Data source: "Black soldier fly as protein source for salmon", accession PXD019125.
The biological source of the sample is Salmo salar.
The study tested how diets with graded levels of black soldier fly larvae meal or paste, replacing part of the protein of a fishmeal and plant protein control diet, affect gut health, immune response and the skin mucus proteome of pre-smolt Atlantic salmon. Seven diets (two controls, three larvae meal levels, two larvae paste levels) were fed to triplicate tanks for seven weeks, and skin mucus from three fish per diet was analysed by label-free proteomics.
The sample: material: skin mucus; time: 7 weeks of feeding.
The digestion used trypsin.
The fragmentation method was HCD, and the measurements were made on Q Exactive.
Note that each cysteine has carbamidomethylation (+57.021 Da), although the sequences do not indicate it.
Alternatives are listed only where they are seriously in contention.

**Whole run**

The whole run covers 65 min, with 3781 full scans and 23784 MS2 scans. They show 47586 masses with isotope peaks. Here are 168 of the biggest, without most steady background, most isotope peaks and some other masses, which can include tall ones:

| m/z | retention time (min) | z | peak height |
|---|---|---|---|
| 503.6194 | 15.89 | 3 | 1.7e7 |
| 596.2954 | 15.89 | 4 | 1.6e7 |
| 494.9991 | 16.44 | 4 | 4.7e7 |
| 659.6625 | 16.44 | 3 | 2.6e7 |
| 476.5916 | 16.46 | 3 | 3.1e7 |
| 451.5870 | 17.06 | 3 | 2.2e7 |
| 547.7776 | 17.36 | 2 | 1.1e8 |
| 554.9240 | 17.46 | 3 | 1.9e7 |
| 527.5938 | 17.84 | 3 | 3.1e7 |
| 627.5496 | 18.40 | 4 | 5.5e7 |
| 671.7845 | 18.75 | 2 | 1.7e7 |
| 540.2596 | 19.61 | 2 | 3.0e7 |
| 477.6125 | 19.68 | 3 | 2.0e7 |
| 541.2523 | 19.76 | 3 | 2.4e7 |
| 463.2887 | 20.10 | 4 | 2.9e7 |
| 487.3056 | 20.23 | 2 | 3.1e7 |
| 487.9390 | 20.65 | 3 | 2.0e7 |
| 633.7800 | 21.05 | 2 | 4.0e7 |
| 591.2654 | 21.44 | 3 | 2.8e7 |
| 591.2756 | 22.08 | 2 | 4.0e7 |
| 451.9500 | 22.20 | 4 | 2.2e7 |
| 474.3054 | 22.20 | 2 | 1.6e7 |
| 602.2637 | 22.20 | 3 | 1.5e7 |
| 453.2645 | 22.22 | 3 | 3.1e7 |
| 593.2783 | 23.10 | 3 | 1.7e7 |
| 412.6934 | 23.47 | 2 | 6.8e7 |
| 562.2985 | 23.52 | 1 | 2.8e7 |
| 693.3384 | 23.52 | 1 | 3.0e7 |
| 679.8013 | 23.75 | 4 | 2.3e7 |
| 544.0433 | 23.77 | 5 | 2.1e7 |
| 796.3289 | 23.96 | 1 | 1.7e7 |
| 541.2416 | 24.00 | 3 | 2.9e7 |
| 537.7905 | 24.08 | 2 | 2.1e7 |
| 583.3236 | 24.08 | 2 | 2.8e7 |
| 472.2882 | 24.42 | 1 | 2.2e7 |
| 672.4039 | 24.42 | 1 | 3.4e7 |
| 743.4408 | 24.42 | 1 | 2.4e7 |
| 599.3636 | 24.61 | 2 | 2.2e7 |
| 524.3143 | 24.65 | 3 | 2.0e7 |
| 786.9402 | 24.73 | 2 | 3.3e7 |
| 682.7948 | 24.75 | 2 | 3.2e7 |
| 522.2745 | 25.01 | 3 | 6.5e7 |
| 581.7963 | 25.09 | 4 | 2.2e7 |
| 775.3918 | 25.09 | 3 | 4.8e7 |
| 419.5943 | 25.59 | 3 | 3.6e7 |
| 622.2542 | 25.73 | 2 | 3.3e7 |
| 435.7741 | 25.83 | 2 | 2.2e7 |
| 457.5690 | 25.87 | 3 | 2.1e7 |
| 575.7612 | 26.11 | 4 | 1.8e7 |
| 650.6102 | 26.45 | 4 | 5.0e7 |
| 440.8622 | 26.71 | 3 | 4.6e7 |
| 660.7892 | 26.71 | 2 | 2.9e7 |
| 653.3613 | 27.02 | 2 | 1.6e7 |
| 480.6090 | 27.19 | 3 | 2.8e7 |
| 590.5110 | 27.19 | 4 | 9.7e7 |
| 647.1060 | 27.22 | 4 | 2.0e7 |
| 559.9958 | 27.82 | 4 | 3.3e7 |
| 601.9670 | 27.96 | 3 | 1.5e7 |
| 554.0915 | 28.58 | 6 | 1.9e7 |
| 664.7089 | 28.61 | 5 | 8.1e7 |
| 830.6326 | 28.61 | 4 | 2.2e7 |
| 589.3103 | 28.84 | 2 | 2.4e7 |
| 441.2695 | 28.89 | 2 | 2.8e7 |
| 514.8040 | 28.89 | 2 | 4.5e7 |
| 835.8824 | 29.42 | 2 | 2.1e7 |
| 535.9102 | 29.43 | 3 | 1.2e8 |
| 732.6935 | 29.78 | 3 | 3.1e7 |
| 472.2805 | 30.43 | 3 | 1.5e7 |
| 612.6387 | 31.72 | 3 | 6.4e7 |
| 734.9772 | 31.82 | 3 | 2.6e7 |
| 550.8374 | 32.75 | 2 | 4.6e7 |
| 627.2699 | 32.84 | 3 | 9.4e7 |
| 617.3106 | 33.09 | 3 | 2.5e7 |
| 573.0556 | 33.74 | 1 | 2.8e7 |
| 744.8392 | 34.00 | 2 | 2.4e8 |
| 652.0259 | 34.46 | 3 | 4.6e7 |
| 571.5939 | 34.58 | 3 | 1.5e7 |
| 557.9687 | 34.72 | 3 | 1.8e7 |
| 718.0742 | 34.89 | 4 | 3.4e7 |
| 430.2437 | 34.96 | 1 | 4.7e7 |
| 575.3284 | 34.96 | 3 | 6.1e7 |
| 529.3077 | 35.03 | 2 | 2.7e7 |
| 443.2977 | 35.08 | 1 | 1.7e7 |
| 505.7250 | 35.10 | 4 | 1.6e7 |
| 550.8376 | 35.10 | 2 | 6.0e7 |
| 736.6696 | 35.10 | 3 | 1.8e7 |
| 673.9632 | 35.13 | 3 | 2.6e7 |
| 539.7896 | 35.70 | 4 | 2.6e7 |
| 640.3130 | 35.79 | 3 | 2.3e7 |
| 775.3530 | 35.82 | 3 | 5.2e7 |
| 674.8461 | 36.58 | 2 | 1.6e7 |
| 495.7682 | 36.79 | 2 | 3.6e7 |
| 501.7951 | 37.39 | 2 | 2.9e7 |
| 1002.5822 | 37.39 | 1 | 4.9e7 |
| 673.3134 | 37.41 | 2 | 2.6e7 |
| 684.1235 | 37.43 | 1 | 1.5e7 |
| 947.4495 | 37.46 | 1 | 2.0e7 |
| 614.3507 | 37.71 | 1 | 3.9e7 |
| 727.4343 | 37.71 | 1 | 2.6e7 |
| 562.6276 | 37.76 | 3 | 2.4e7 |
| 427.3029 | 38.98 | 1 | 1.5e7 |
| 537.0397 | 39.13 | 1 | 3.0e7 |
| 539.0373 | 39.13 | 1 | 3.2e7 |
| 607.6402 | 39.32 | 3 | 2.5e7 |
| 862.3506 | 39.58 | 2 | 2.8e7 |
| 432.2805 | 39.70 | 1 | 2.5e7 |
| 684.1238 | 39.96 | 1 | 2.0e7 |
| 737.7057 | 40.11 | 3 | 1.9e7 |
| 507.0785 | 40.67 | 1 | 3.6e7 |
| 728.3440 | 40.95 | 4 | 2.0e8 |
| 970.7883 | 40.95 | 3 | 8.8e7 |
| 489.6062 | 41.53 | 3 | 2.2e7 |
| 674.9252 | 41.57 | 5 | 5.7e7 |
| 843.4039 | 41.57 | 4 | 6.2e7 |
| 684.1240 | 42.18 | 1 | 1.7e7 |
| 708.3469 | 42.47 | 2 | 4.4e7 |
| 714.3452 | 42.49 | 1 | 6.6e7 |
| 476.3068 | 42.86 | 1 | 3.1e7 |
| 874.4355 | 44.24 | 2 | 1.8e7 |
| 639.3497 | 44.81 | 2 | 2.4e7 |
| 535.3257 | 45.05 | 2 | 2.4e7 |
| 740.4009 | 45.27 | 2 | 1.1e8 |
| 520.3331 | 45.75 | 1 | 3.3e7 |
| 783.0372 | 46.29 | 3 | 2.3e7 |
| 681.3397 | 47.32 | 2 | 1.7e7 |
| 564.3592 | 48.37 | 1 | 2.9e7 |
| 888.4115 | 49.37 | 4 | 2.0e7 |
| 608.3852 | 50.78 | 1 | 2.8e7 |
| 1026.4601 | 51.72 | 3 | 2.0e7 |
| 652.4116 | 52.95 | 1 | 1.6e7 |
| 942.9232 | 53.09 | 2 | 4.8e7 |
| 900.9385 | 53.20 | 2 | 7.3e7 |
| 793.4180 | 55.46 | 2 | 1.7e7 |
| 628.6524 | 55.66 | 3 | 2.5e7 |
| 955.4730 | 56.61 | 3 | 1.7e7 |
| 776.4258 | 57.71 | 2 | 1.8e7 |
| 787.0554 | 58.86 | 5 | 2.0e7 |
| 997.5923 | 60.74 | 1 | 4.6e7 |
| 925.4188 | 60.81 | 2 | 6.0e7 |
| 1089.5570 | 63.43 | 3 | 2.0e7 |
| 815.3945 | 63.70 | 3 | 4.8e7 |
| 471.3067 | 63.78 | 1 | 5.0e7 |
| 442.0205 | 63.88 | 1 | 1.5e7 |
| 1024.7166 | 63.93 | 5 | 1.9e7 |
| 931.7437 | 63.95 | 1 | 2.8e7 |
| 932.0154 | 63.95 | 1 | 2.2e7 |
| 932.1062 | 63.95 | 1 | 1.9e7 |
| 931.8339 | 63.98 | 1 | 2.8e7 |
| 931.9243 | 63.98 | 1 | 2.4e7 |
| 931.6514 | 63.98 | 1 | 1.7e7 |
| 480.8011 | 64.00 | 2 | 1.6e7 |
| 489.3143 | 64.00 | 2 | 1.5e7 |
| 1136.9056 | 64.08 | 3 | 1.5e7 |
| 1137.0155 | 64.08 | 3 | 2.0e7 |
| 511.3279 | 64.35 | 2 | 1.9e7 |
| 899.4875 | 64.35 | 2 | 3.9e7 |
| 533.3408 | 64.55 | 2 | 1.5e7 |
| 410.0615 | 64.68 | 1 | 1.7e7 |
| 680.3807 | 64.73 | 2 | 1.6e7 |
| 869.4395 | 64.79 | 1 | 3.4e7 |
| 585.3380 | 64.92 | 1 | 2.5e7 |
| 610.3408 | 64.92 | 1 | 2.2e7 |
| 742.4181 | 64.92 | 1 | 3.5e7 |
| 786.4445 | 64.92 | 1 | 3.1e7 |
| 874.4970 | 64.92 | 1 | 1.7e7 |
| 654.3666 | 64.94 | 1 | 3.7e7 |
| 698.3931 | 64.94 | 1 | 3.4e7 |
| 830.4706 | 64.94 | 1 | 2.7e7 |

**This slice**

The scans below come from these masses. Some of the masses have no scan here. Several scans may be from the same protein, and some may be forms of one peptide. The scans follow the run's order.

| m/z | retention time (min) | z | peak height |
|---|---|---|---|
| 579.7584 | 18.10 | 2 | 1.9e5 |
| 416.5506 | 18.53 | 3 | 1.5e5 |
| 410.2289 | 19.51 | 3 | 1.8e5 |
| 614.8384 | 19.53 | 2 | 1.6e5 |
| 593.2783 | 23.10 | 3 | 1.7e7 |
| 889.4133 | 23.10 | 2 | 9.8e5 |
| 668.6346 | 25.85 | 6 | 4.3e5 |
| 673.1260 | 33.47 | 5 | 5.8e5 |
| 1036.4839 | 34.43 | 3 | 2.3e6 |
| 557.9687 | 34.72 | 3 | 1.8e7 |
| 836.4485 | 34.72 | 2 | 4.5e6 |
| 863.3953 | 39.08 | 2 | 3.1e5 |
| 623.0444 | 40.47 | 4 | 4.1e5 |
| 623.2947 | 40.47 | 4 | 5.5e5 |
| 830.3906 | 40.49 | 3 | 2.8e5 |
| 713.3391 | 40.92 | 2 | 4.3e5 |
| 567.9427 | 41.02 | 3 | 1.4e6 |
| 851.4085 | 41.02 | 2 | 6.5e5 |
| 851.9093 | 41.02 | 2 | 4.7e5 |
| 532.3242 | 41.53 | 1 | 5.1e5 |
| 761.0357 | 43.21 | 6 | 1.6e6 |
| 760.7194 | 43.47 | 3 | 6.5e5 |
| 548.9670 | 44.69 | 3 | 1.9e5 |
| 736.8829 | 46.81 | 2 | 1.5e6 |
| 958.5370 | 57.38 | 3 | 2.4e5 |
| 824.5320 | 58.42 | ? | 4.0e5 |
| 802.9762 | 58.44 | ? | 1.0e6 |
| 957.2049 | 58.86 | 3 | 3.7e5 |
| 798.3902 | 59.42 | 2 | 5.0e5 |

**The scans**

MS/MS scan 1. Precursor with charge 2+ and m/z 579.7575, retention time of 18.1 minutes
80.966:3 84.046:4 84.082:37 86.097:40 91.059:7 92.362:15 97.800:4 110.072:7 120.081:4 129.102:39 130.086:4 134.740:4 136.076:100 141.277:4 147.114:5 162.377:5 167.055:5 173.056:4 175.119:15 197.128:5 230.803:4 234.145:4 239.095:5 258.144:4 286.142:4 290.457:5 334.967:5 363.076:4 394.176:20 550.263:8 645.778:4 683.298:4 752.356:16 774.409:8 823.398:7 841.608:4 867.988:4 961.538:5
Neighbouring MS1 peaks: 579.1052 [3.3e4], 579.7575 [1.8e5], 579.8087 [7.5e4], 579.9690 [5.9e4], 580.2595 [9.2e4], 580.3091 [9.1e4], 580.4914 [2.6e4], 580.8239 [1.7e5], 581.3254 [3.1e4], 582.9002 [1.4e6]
Peak labels: y1 +K 147.114, y2 +S 234.145, y3 +C 394.176, y5 +GV 550.263, y7 +TT 752.356, y8 +A 823.398, b2 +DG 173.056, y1-H2O 129.102, y1-NH3 130.086, int(TGV) 258.144, imm K-NH3 84.082, imm Y 136.076
Shortlist:
1) DGYATTGVCSK: very strong
From: LOW QUALITY PROTEIN: IgGFc-binding protein (LOC106577653, A0ABM3ECK6)

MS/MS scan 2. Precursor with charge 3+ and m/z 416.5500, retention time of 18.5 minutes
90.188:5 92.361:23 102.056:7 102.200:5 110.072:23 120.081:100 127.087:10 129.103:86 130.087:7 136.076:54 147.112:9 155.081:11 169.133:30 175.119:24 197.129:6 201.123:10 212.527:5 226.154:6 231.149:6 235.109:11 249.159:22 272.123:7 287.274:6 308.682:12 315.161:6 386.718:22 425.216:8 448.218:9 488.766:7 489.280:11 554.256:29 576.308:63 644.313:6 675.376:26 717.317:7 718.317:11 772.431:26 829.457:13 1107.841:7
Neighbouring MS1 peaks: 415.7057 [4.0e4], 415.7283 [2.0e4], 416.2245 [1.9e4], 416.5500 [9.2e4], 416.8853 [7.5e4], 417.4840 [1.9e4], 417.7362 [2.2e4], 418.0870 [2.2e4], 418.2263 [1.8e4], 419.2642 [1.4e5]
Peak labels: y1 +K 147.112, y4 +GRE 489.280, y5 +S 576.308, y6 +V 675.376, y7 +P 772.431, y7^2 386.718, y8 +G 829.457, y9^2 +F 488.766, b3 +VGD 272.123, y1-NH3 130.087, a2 129.103, int(GP-CO) 127.087, int(GP) 155.081, int(PV-CO) 169.133, int(PV) 197.129, imm E 102.056, imm F 120.081
Shortlist:
1) VGDFGPVSGREK: very strong
From: Cathepsin Z (LOC106565426, A0A1S3LC09)

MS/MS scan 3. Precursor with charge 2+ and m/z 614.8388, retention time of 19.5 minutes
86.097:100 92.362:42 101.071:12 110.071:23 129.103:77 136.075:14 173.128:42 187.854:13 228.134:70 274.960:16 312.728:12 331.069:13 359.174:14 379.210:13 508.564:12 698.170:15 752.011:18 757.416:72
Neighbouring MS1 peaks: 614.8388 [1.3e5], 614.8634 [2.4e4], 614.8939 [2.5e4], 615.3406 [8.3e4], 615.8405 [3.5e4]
Peak labels: y7 757.416, y7^2 379.210, b3 +GGI 228.134, b4 +M 359.174, y1-H2O 129.103, imm L/I 86.097, imm Q 101.071
Shortlist:
1) GGIMLPEKAQGK: strong
From: 10 kDa heat shock protein, mitochondrial (hsp10, A0A1S3NZM1)

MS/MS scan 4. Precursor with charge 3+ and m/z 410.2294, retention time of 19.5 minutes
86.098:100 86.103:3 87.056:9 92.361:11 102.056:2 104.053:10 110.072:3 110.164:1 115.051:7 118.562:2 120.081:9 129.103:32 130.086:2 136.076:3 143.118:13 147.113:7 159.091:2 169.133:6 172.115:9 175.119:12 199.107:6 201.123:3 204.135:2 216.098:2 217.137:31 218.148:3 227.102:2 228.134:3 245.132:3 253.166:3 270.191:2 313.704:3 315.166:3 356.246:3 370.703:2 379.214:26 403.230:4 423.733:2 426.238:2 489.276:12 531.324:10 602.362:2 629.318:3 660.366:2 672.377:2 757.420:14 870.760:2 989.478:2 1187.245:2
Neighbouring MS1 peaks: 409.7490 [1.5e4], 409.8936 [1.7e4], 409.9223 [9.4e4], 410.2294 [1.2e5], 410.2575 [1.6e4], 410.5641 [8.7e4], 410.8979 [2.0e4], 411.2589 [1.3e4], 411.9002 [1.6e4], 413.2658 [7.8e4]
The same neutral mass as scan 3, in a different charge state and at about the same time. The peaks in common include scan 3's b3, y7 and y7^2.
Peak labels: y1 +K 147.113, y2 +G 204.135, y4 +AQ 403.230, y5 +K 531.324, y6 +E 660.366, y7 +P 757.420, y7^2 379.214, b2 +GG 115.051, b3 +I 228.134, y1-H2O 129.103, y1-NH3 130.086, y3-NH3 315.166, y7-NH3^2 370.703, a2 87.056, int(PE-CO) 199.107, int(IM-CO) 217.137, int(PE) 227.102, int(IM) 245.132, int(PEKA) 426.238, imm L/I 86.098, imm E 102.056, imm M 104.053
Shortlist:
1) GGIMLPEKAQGK: very strong
From: 10 kDa heat shock protein, mitochondrial (hsp10, A0A1S3NZM1)

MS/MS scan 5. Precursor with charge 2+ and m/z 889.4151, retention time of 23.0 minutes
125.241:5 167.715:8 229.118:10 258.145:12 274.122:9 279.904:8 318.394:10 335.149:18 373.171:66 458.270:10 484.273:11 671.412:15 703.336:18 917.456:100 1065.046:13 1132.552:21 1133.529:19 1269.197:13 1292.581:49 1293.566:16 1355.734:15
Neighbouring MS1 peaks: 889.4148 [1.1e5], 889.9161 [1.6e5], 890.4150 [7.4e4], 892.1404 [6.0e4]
Peak labels: y2 +CR 335.149, y7 917.456, y9 +SQ 1132.552, y10 +C 1292.581, y11^2 +I 703.336, b3 +SGI 258.145, b4 +D 373.171, int(ID) 229.118, int(IC) 274.122
Shortlist:
1) SGIDICSQPKEVECR: strong
From: LOW QUALITY PROTEIN: mucin-2 (LOC106592222, A0ABM3CDV4)

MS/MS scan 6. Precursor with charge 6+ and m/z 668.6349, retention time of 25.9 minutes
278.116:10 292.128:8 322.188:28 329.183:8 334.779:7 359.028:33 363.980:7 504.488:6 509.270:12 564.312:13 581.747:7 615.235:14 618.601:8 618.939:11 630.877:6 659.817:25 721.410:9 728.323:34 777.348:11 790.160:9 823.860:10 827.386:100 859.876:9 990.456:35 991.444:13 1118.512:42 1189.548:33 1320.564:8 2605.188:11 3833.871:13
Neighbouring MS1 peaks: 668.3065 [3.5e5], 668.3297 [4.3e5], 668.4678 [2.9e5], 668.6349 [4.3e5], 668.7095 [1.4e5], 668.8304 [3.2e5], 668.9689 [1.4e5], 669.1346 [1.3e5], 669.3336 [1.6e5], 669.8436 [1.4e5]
Peak labels: none made
Shortlist: unassigned

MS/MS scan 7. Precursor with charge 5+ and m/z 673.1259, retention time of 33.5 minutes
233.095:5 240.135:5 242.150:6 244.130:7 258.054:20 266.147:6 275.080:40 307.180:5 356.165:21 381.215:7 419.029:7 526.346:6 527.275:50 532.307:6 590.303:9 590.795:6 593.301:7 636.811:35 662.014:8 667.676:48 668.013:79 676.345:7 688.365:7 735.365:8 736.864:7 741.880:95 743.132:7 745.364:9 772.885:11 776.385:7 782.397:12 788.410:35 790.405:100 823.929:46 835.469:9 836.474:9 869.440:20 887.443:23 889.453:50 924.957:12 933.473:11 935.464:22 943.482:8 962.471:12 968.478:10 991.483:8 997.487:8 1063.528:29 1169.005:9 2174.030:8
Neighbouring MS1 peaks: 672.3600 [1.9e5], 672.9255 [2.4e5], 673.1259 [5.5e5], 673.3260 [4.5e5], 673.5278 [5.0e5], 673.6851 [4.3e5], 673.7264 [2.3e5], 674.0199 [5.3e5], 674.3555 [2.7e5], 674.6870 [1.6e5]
Peak labels: y6 835.469, y9^2 +CYN 636.811, y11^2 +PI 741.880, y12^2 +P 790.405, y12^3 527.275, y14^2 +GT 869.440, y15^2 +Q 933.473, b2 +CN 275.080, y4-NH3 526.346, y15-NH3^2 924.957, b2-NH3 258.054, int(KD) 244.130, y6 13C 836.474
Shortlist:
1) CNPSVGLICHNKDQGTPPICYNYEIRVR selected as M+1: strong
From: LOW QUALITY PROTEIN: mucin-2 (LOC106592222, A0ABM3CDV4)

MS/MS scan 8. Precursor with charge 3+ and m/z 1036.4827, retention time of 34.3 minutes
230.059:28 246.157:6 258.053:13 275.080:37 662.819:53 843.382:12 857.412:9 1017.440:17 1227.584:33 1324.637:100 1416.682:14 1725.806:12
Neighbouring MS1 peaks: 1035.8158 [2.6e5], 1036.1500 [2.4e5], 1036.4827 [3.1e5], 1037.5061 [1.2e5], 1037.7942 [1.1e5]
Peak labels: y6 857.412, y7 +C 1017.440, y9 +PI 1227.584, y10 +P 1324.637, y10^2 662.819, y14 1725.806, b2 +CN 275.080, b2-NH3 258.053
Shortlist:
1) CNPSVGLICHNKDQGTPPICYNYEIR selected as M+2: weak
2) CNPSVGLICHN[Deamidated]KDQGTPPICYNYEIR selected as M+1: very weak
Either deamidation, or the instrument picked a heavier isotope.
From: LOW QUALITY PROTEIN: mucin-2 (LOC106592222, A0ABM3CDV4), if the peptide is right

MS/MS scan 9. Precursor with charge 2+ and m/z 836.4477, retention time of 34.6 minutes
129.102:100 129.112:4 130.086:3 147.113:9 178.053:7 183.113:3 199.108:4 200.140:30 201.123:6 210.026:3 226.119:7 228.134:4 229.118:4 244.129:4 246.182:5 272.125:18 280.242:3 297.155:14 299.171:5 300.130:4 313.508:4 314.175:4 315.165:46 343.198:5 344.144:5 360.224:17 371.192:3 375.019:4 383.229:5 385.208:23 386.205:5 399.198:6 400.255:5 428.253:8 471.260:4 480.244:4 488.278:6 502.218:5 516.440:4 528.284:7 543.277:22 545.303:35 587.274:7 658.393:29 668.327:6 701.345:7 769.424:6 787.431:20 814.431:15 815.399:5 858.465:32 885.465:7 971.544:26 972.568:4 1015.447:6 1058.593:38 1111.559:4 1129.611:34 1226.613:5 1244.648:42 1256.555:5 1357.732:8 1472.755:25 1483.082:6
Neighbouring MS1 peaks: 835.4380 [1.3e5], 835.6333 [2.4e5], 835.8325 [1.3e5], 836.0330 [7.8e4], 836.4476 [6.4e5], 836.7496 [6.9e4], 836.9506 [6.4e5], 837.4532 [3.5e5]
Peak labels: y1 +K 147.113, y2 +V 246.182, y3 +N 360.224, y4 +Q 488.278, y5 +G 545.303, y6 +L 658.393, y7 +E 787.431, y8 +A 858.465, y9 +L 971.544, y10 +S 1058.593, y11 +A 1129.611, y12 +D 1244.648, y13 +I 1357.732, y14 +D 1472.755, b2 +AK 200.140, b3 +D 315.165, b4 +I 428.253, b5 +D 543.277, b7 +AS 701.345, b8 +L 814.431, b9 +A 885.465, y1-H2O 129.102, y1-NH3 130.086, y3-NH3 343.198, y4-NH3 471.260, y5-NH3 528.284, y7-H2O 769.424, b2-NH3 183.113, b3-H2O 297.155, a4 400.255, int(SL) 201.123, int(DI) 229.118, int(KD) 244.129, int(LGQ) 299.171, int(GQN) 300.130, int(DID) 344.144, int(AELG) 371.192, int(GQNV) 399.198
Shortlist:
1) AKDIDASLAELGQNVK: very strong
From: LOW QUALITY PROTEIN: mucin-2 (LOC106592222, A0ABM3CDV4)

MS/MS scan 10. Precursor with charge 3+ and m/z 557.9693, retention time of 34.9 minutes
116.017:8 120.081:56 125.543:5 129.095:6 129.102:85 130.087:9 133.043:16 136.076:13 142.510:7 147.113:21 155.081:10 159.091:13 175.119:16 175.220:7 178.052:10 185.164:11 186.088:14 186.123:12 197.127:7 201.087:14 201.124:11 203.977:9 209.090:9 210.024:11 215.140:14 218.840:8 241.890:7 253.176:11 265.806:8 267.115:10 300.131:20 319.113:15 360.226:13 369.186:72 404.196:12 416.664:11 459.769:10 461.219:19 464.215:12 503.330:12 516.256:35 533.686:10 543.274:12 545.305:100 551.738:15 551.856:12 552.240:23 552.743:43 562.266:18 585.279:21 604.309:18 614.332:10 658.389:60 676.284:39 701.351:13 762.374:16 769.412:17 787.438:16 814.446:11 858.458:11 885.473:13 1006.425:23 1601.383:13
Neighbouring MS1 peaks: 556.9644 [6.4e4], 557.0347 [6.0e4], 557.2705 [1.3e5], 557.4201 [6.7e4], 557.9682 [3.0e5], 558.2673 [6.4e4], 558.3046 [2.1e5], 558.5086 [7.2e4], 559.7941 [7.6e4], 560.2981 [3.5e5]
Same neutral mass as scan 9, in a different charge state and at about the same time. Recurring here: scan 9's b8, b9, y1, y3, y5, y6, y7 and y8.
Peak labels: y1 +K 147.113, y3 +NV 360.226, y5 +GQ 545.305, y6 +L 658.389, y7 +E 787.438, y8 +A 858.458, b5 543.274, b7 +AS 701.351, b8 +L 814.446, b9 +A 885.473, y1-H2O 129.102, y1-NH3 130.087, y7-H2O 769.412, int(GQN) 300.131
Shortlist:
1) AKDIDASLAELGQNVK: very strong
From: LOW QUALITY PROTEIN: mucin-2 (LOC106592222, A0ABM3CDV4)

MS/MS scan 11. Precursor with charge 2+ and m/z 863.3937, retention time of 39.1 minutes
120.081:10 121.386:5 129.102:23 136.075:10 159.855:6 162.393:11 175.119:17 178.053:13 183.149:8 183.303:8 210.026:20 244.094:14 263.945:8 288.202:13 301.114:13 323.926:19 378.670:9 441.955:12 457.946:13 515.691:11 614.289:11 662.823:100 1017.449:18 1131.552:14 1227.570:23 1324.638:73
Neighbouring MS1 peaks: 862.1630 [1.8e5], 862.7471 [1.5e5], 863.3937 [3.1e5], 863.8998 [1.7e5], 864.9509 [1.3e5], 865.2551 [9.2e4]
Peak labels: y1 +R 175.119, y2 +I 288.202, y7 1017.449, y9 +PI 1227.570, y9^2 614.289, y10 +P 1324.638, y10^2 662.823, b2 +DQ 244.094, b3 +G 301.114, imm Y 136.075
Shortlist:
1) DQGTPPICYNYEIR: strong
From: LOW QUALITY PROTEIN: mucin-2 (LOC106592222, A0ABM3CDV4)

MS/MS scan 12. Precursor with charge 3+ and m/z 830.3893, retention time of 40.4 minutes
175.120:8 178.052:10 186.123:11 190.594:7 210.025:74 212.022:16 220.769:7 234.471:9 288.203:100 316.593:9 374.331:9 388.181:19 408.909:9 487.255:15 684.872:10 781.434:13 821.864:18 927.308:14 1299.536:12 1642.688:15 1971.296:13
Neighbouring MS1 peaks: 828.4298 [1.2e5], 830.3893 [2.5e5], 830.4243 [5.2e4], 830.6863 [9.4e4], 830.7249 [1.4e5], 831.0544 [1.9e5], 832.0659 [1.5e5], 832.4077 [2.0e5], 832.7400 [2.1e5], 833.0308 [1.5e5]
Peak labels: y1 +R 175.120, y2 +L 288.203, y6 781.434, y13^2 821.864, b4 388.181, b5 +V 487.255, int(GK) 186.123
Shortlist:
1) SGKDVVFNPEEDDFEHQLDLR: strong
From: Nucleophosmin (NPM, C0PTY0)

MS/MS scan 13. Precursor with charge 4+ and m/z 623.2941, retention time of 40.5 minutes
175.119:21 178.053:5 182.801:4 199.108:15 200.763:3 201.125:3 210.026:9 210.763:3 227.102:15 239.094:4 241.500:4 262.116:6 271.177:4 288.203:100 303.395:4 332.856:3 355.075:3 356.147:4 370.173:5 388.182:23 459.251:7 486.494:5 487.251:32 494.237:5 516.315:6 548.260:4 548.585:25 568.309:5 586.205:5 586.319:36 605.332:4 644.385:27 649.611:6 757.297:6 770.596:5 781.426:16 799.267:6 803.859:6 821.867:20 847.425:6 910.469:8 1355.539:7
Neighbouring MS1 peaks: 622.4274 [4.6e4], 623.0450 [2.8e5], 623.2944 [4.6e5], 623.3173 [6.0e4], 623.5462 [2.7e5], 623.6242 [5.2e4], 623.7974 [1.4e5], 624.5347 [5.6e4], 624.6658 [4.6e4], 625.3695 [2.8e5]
Peak labels: y1 +R 175.119, y2 +L 288.203, y4 +LD 516.315, y5 +Q 644.385, y6 +H 781.426, y7 +E 910.469, y13^2 821.867, y13^3 548.260, b4 388.182, b5 +V 487.251, b6 +V 586.319, b8 +FN 847.425, y2-NH3 271.177, b4-H2O 370.173, b6-H2O 568.309, int(PE-CO) 199.108, int(PE) 227.102, int(FN) 262.116, int(PEE) 356.147, int(HQLD) 494.237
Shortlist:
1) SGKDVVFNPEEDDFEHQLDLR selected as M+1: very strong
From: Nucleophosmin (NPM, C0PTY0)

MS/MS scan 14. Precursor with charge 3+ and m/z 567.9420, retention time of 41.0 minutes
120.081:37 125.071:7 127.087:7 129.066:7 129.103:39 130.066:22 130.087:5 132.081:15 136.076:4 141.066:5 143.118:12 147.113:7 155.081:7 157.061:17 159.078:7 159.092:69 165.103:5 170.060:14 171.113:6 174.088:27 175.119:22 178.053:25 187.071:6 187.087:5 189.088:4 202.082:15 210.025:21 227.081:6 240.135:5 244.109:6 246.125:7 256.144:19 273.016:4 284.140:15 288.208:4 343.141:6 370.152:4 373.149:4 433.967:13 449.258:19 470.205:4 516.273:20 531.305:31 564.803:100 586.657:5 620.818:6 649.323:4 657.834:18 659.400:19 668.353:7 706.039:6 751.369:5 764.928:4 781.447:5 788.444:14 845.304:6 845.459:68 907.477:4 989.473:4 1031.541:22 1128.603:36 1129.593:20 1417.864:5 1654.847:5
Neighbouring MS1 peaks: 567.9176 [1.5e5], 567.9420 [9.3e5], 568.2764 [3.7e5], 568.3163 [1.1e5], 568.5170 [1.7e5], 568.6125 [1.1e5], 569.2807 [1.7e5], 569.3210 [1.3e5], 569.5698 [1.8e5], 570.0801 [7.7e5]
Peak labels: y1 +R 175.119, y2 +L 288.208, y4 +GW 531.305, y5 +K 659.400, y6 +E 788.444, y7 +G 845.459, y8 +W 1031.541, y8^2 516.273, y9 +P 1128.603, y9^2 564.803, y11^2 +GE 657.834, b2 +NS 202.082, y10-NH3^2 620.818, y11-NH3^2 649.323, b3-H2O 370.152, a2 174.088, int(GE-CO) 159.078, int(GE) 187.071, int(WG) 244.109, int(PW-CO) 256.144, int(PW) 284.140, int(WGE) 373.149, int(WGEP) 470.205, imm W 159.092
Shortlist:
1) NSWGEPWGEKGWLR: very strong
From: Cathepsin Z (LOC106565426, A0A1S3LC09)

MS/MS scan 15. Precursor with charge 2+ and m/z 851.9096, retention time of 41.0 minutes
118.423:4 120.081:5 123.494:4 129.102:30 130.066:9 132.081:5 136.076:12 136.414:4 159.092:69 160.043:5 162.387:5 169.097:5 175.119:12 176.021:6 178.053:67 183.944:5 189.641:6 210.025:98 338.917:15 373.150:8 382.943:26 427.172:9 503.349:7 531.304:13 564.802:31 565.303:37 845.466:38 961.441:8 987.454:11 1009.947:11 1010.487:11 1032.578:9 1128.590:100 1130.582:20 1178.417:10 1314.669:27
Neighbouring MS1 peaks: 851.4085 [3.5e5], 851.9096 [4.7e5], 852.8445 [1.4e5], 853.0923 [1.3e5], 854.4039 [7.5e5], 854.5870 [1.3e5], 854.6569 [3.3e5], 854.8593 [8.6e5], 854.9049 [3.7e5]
Peak labels: y1 +R 175.119, y4 +GWL 531.304, y7 +GEK 845.466, y9 +PW 1128.590, y9^2 564.802, y11 +GE 1314.669, b4-H2O 427.172, int(WGE) 373.150, imm W 159.092, y9^2 13C 565.303
Shortlist:
1) NSWGEPWGEKGWLR selected as M+1: strong
From: Cathepsin Z (LOC106565426, A0A1S3LC09)

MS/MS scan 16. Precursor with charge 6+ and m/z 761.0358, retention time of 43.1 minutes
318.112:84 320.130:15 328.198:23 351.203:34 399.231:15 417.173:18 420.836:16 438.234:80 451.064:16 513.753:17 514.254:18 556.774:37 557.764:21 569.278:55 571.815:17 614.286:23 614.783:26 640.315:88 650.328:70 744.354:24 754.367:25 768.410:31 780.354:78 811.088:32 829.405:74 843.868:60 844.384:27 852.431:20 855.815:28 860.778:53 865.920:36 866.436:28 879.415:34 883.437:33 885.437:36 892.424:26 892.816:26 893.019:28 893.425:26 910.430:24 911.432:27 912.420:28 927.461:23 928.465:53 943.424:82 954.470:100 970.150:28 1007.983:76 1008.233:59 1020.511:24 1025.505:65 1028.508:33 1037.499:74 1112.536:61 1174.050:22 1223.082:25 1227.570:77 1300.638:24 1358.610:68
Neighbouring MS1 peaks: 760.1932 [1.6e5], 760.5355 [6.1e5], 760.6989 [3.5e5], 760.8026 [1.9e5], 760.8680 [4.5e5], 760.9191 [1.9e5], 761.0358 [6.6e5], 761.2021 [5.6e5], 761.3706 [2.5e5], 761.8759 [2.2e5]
Peak labels: none made
Shortlist: not identified

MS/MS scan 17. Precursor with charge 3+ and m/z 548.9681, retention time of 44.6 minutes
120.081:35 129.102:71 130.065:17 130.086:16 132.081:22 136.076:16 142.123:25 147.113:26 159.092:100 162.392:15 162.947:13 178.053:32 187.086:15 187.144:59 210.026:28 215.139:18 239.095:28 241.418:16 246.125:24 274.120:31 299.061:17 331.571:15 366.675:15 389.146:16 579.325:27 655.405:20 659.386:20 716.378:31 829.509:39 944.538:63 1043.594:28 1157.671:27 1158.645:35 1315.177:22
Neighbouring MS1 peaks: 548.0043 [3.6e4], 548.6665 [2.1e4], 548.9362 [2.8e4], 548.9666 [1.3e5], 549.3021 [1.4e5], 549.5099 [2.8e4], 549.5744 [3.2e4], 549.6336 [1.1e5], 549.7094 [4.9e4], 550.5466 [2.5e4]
Peak labels: y1 +K 147.113, y5 659.386, y7 +GL 829.509, y8 +D 944.538, y9 +V 1043.594, y10^2 +N 579.325, b2 +IT 215.139, y1-H2O 129.102, y1-NH3 130.086, a2 187.144, int(SW-CO) 246.125, int(SW) 274.120, imm W 159.092
Shortlist:
1) ITSWNVDGLRAWVK: very strong
From: exodeoxyribonuclease III (apex1, A0ABM3D6K6)

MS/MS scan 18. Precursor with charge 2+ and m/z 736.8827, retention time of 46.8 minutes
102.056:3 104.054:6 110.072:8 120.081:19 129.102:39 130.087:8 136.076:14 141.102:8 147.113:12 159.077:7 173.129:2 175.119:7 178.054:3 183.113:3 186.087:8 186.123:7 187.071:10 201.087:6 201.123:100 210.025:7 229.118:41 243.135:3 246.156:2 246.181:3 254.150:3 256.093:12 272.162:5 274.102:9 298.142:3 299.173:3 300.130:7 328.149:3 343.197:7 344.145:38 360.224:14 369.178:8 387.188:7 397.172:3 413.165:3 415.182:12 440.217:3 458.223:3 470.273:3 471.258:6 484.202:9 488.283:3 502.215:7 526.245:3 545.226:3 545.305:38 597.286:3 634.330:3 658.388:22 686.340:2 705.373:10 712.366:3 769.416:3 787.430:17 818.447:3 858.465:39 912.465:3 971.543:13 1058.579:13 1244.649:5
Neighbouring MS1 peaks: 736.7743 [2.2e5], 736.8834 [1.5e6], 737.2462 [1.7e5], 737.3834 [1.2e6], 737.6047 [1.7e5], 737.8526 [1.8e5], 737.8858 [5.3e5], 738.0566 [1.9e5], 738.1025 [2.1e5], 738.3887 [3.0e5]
Against scan 9, this peptide measures about 199.13 Da lighter. The peaks in common include that scan's y4, y5, y6, y7, y8, y9, y10 and y12. Shifted by that mass: scan 9's b4 to 229.118 (b2 here), b5 to 344.145 (b3 here), b7 to 502.215 (b5 here), b9 to 686.340 (b7 here).
Peak labels: y1 +K 147.113, y2 +V 246.181, y3 +N 360.224, y4 +Q 488.283, y5 +G 545.305, y6 +L 658.388, y7 +E 787.430, y8 +A 858.465, y9 +L 971.543, y10 +S 1058.579, y12 +DA 1244.649, b2 +DI 229.118, b3 +D 344.145, b4 +A 415.182, b5 +S 502.215, b7 +LA 686.340, y1-H2O 129.102, y1-NH3 130.087, y3-NH3 343.197, y4-H2O 470.273, y4-NH3 471.258, y7-H2O 769.416, b4-H2O 397.172, b5-H2O 484.202, b6-H2O 597.286, a2 201.123, a4 387.188, int(AS) 159.077, int(GQ) 186.087, int(DA) 187.071, int(AE) 201.087, int(EL) 243.135, int(ASL-H2O) 254.150, int(DAS-H2O) 256.093, int(ASL) 272.162, int(DAS) 274.102, int(LGQ) 299.173, int(GQN) 300.130, imm E 102.056
Shortlist:
1) DIDASLAELGQNVK: very strong
From: LOW QUALITY PROTEIN: mucin-2 (LOC106592222, A0ABM3CDV4)

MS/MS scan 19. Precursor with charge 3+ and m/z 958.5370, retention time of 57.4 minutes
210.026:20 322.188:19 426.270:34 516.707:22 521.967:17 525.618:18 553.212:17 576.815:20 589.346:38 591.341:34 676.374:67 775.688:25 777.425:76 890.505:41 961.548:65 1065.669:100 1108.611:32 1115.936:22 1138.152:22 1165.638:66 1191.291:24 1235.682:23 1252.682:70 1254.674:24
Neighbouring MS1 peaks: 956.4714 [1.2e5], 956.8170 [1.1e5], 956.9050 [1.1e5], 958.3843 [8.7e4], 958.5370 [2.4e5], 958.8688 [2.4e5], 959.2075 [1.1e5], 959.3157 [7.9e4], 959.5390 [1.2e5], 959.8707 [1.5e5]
Peak labels: y2 +FR 322.188, y5 +PAV 589.346, y6 +S 676.374, y7 +T 777.425, y8 +I 890.505, y9 +A 961.548, y10 +F 1108.611, y11 +G 1165.638, y12 +S 1252.682, b5 426.270, b11 1065.669
Shortlist:
1) AVLAALKPSTLPSVCLSGFAITSPAVFR: strong
From: a variant or close relative of Nucleophosmin (NPM, C0PTY0)

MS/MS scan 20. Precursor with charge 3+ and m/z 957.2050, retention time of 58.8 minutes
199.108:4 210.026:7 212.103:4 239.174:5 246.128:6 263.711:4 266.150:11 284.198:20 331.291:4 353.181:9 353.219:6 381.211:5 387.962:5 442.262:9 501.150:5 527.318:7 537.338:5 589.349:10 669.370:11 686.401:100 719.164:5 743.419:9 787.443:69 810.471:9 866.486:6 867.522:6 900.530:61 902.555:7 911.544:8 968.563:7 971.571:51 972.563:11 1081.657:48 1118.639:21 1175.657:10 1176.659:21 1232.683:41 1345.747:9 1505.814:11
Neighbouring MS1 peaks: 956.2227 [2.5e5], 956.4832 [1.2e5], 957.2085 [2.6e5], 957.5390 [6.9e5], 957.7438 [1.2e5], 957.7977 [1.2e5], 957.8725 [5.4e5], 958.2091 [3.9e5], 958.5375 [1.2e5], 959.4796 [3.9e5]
Peak labels: y5 589.349, y6 +P 686.401, y7 +T 787.443, y8 +I 900.530, y9 +A 971.571, y10 +F 1118.639, y11 +G 1175.657, y12 +G 1232.683, y13 +L 1345.747, y14 +C 1505.814, b3 +AVL 284.198, b5 +AS 442.262, b9 867.522, b10 +T 968.563, b11 +L 1081.657, y6-NH3 669.370, b6-H2O 537.338, b16-H2O^2 810.471, int(TP) 199.108, int(PPA) 266.150
Shortlist:
1) AVLASLKPSTLPSVCLGGFAITPPAVFR: very strong
From: Nucleophosmin (NPM, C0PTY0)

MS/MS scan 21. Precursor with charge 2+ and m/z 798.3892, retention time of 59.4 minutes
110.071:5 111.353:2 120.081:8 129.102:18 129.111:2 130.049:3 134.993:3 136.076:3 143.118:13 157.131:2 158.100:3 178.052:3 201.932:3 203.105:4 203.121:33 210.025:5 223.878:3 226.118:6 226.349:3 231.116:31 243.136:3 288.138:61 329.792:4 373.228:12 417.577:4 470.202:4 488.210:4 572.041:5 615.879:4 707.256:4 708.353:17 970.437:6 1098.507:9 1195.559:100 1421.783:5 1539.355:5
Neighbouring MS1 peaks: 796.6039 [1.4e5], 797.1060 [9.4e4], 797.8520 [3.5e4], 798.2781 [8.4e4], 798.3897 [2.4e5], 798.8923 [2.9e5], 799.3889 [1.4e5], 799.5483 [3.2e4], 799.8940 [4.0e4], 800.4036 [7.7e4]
Peak labels: y6 708.353, y10 1098.507, y11 +P 1195.559, b2 +MV 231.116, b3 +G 288.138, a2 203.121, int(PGA) 226.118, int(PGAFD) 488.210, imm F 120.081
Shortlist:
1) MVGIPGAFDMMLTGR: strong
From: Trifunctional enzyme subunit alpha, mitochondrial (hadhab, A0A1S3RNL9)

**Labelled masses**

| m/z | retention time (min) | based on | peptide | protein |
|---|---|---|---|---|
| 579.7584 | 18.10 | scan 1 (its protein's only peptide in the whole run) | DGYATTGVCSK | LOW QUALITY PROTEIN: IgGFc-binding protein (A0ABM3ECK6) (rests on one peptide) |
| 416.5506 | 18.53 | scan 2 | VGDFGPVSGREK | Cathepsin Z (A0A1S3LC09) |
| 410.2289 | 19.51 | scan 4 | GGIMLPEKAQGK | hsp10 |
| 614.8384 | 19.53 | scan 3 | GGIMLPEKAQGK | hsp10 |
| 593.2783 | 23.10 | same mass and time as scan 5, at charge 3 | SGIDICSQPKEVECR | LOW QUALITY PROTEIN: mucin-2 (A0ABM3CDV4) |
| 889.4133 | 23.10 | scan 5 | SGIDICSQPKEVECR | LOW QUALITY PROTEIN: mucin-2 (A0ABM3CDV4) |
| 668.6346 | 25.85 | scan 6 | unknown | - |
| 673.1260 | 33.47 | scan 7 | CNPSVGLICHNKDQGTPPICYNYEIRVR selected as M+1 | LOW QUALITY PROTEIN: mucin-2 (A0ABM3CDV4) |
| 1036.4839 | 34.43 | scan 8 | CNPSVGLICHNKDQGTPPICYNYEIR selected as M+2 (uncertain) | LOW QUALITY PROTEIN: mucin-2 (A0ABM3CDV4), if the peptide is right |
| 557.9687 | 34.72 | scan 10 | AKDIDASLAELGQNVK | LOW QUALITY PROTEIN: mucin-2 (A0ABM3CDV4) |
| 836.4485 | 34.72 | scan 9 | AKDIDASLAELGQNVK | LOW QUALITY PROTEIN: mucin-2 (A0ABM3CDV4) |
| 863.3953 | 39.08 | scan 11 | DQGTPPICYNYEIR | LOW QUALITY PROTEIN: mucin-2 (A0ABM3CDV4) |
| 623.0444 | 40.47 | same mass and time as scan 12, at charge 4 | SGKDVVFNPEEDDFEHQLDLR | NPM |
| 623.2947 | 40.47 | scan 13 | SGKDVVFNPEEDDFEHQLDLR selected as M+1 | NPM |
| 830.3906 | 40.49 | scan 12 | SGKDVVFNPEEDDFEHQLDLR | NPM |
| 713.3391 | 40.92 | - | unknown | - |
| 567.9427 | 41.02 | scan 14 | NSWGEPWGEKGWLR | Cathepsin Z (A0A1S3LC09) |
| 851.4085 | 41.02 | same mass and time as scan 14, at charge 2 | NSWGEPWGEKGWLR | Cathepsin Z (A0A1S3LC09) |
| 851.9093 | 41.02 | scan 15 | NSWGEPWGEKGWLR selected as M+1 | Cathepsin Z (A0A1S3LC09) |
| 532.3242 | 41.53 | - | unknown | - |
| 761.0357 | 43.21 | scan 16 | unknown | - |
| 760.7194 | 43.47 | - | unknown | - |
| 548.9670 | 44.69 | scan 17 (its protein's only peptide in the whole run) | ITSWNVDGLRAWVK | apex1 (rests on one peptide) |
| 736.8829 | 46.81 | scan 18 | DIDASLAELGQNVK | LOW QUALITY PROTEIN: mucin-2 (A0ABM3CDV4) |
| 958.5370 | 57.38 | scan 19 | AVLAALKPSTLPSVCLSGFAITSPAVFR | a variant or close relative of NPM |
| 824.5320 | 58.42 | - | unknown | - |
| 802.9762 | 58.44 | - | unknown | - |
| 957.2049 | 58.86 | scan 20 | AVLASLKPSTLPSVCLGGFAITPPAVFR | NPM |
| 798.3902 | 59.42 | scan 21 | MVGIPGAFDMMLTGR | hadhab |

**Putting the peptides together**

- Scans 2, 14 and 15: 2 peptides of Cathepsin Z (LOC106565426, A0A1S3LC09). These scans cover residues 180-191 and 252-265 of its 299 residues.
- Scans 5, 7, 9, 10, 11 and 18: 5 peptides of LOW QUALITY PROTEIN: mucin-2 (LOC106592222, A0ABM3CDV4). These scans cover residues 1408-1466 of its 2507 residues. Scan 8 may belong here too.
- Scans 12, 13, 19 and 20: 3 peptides of Nucleophosmin (NPM, C0PTY0) or of its close relatives.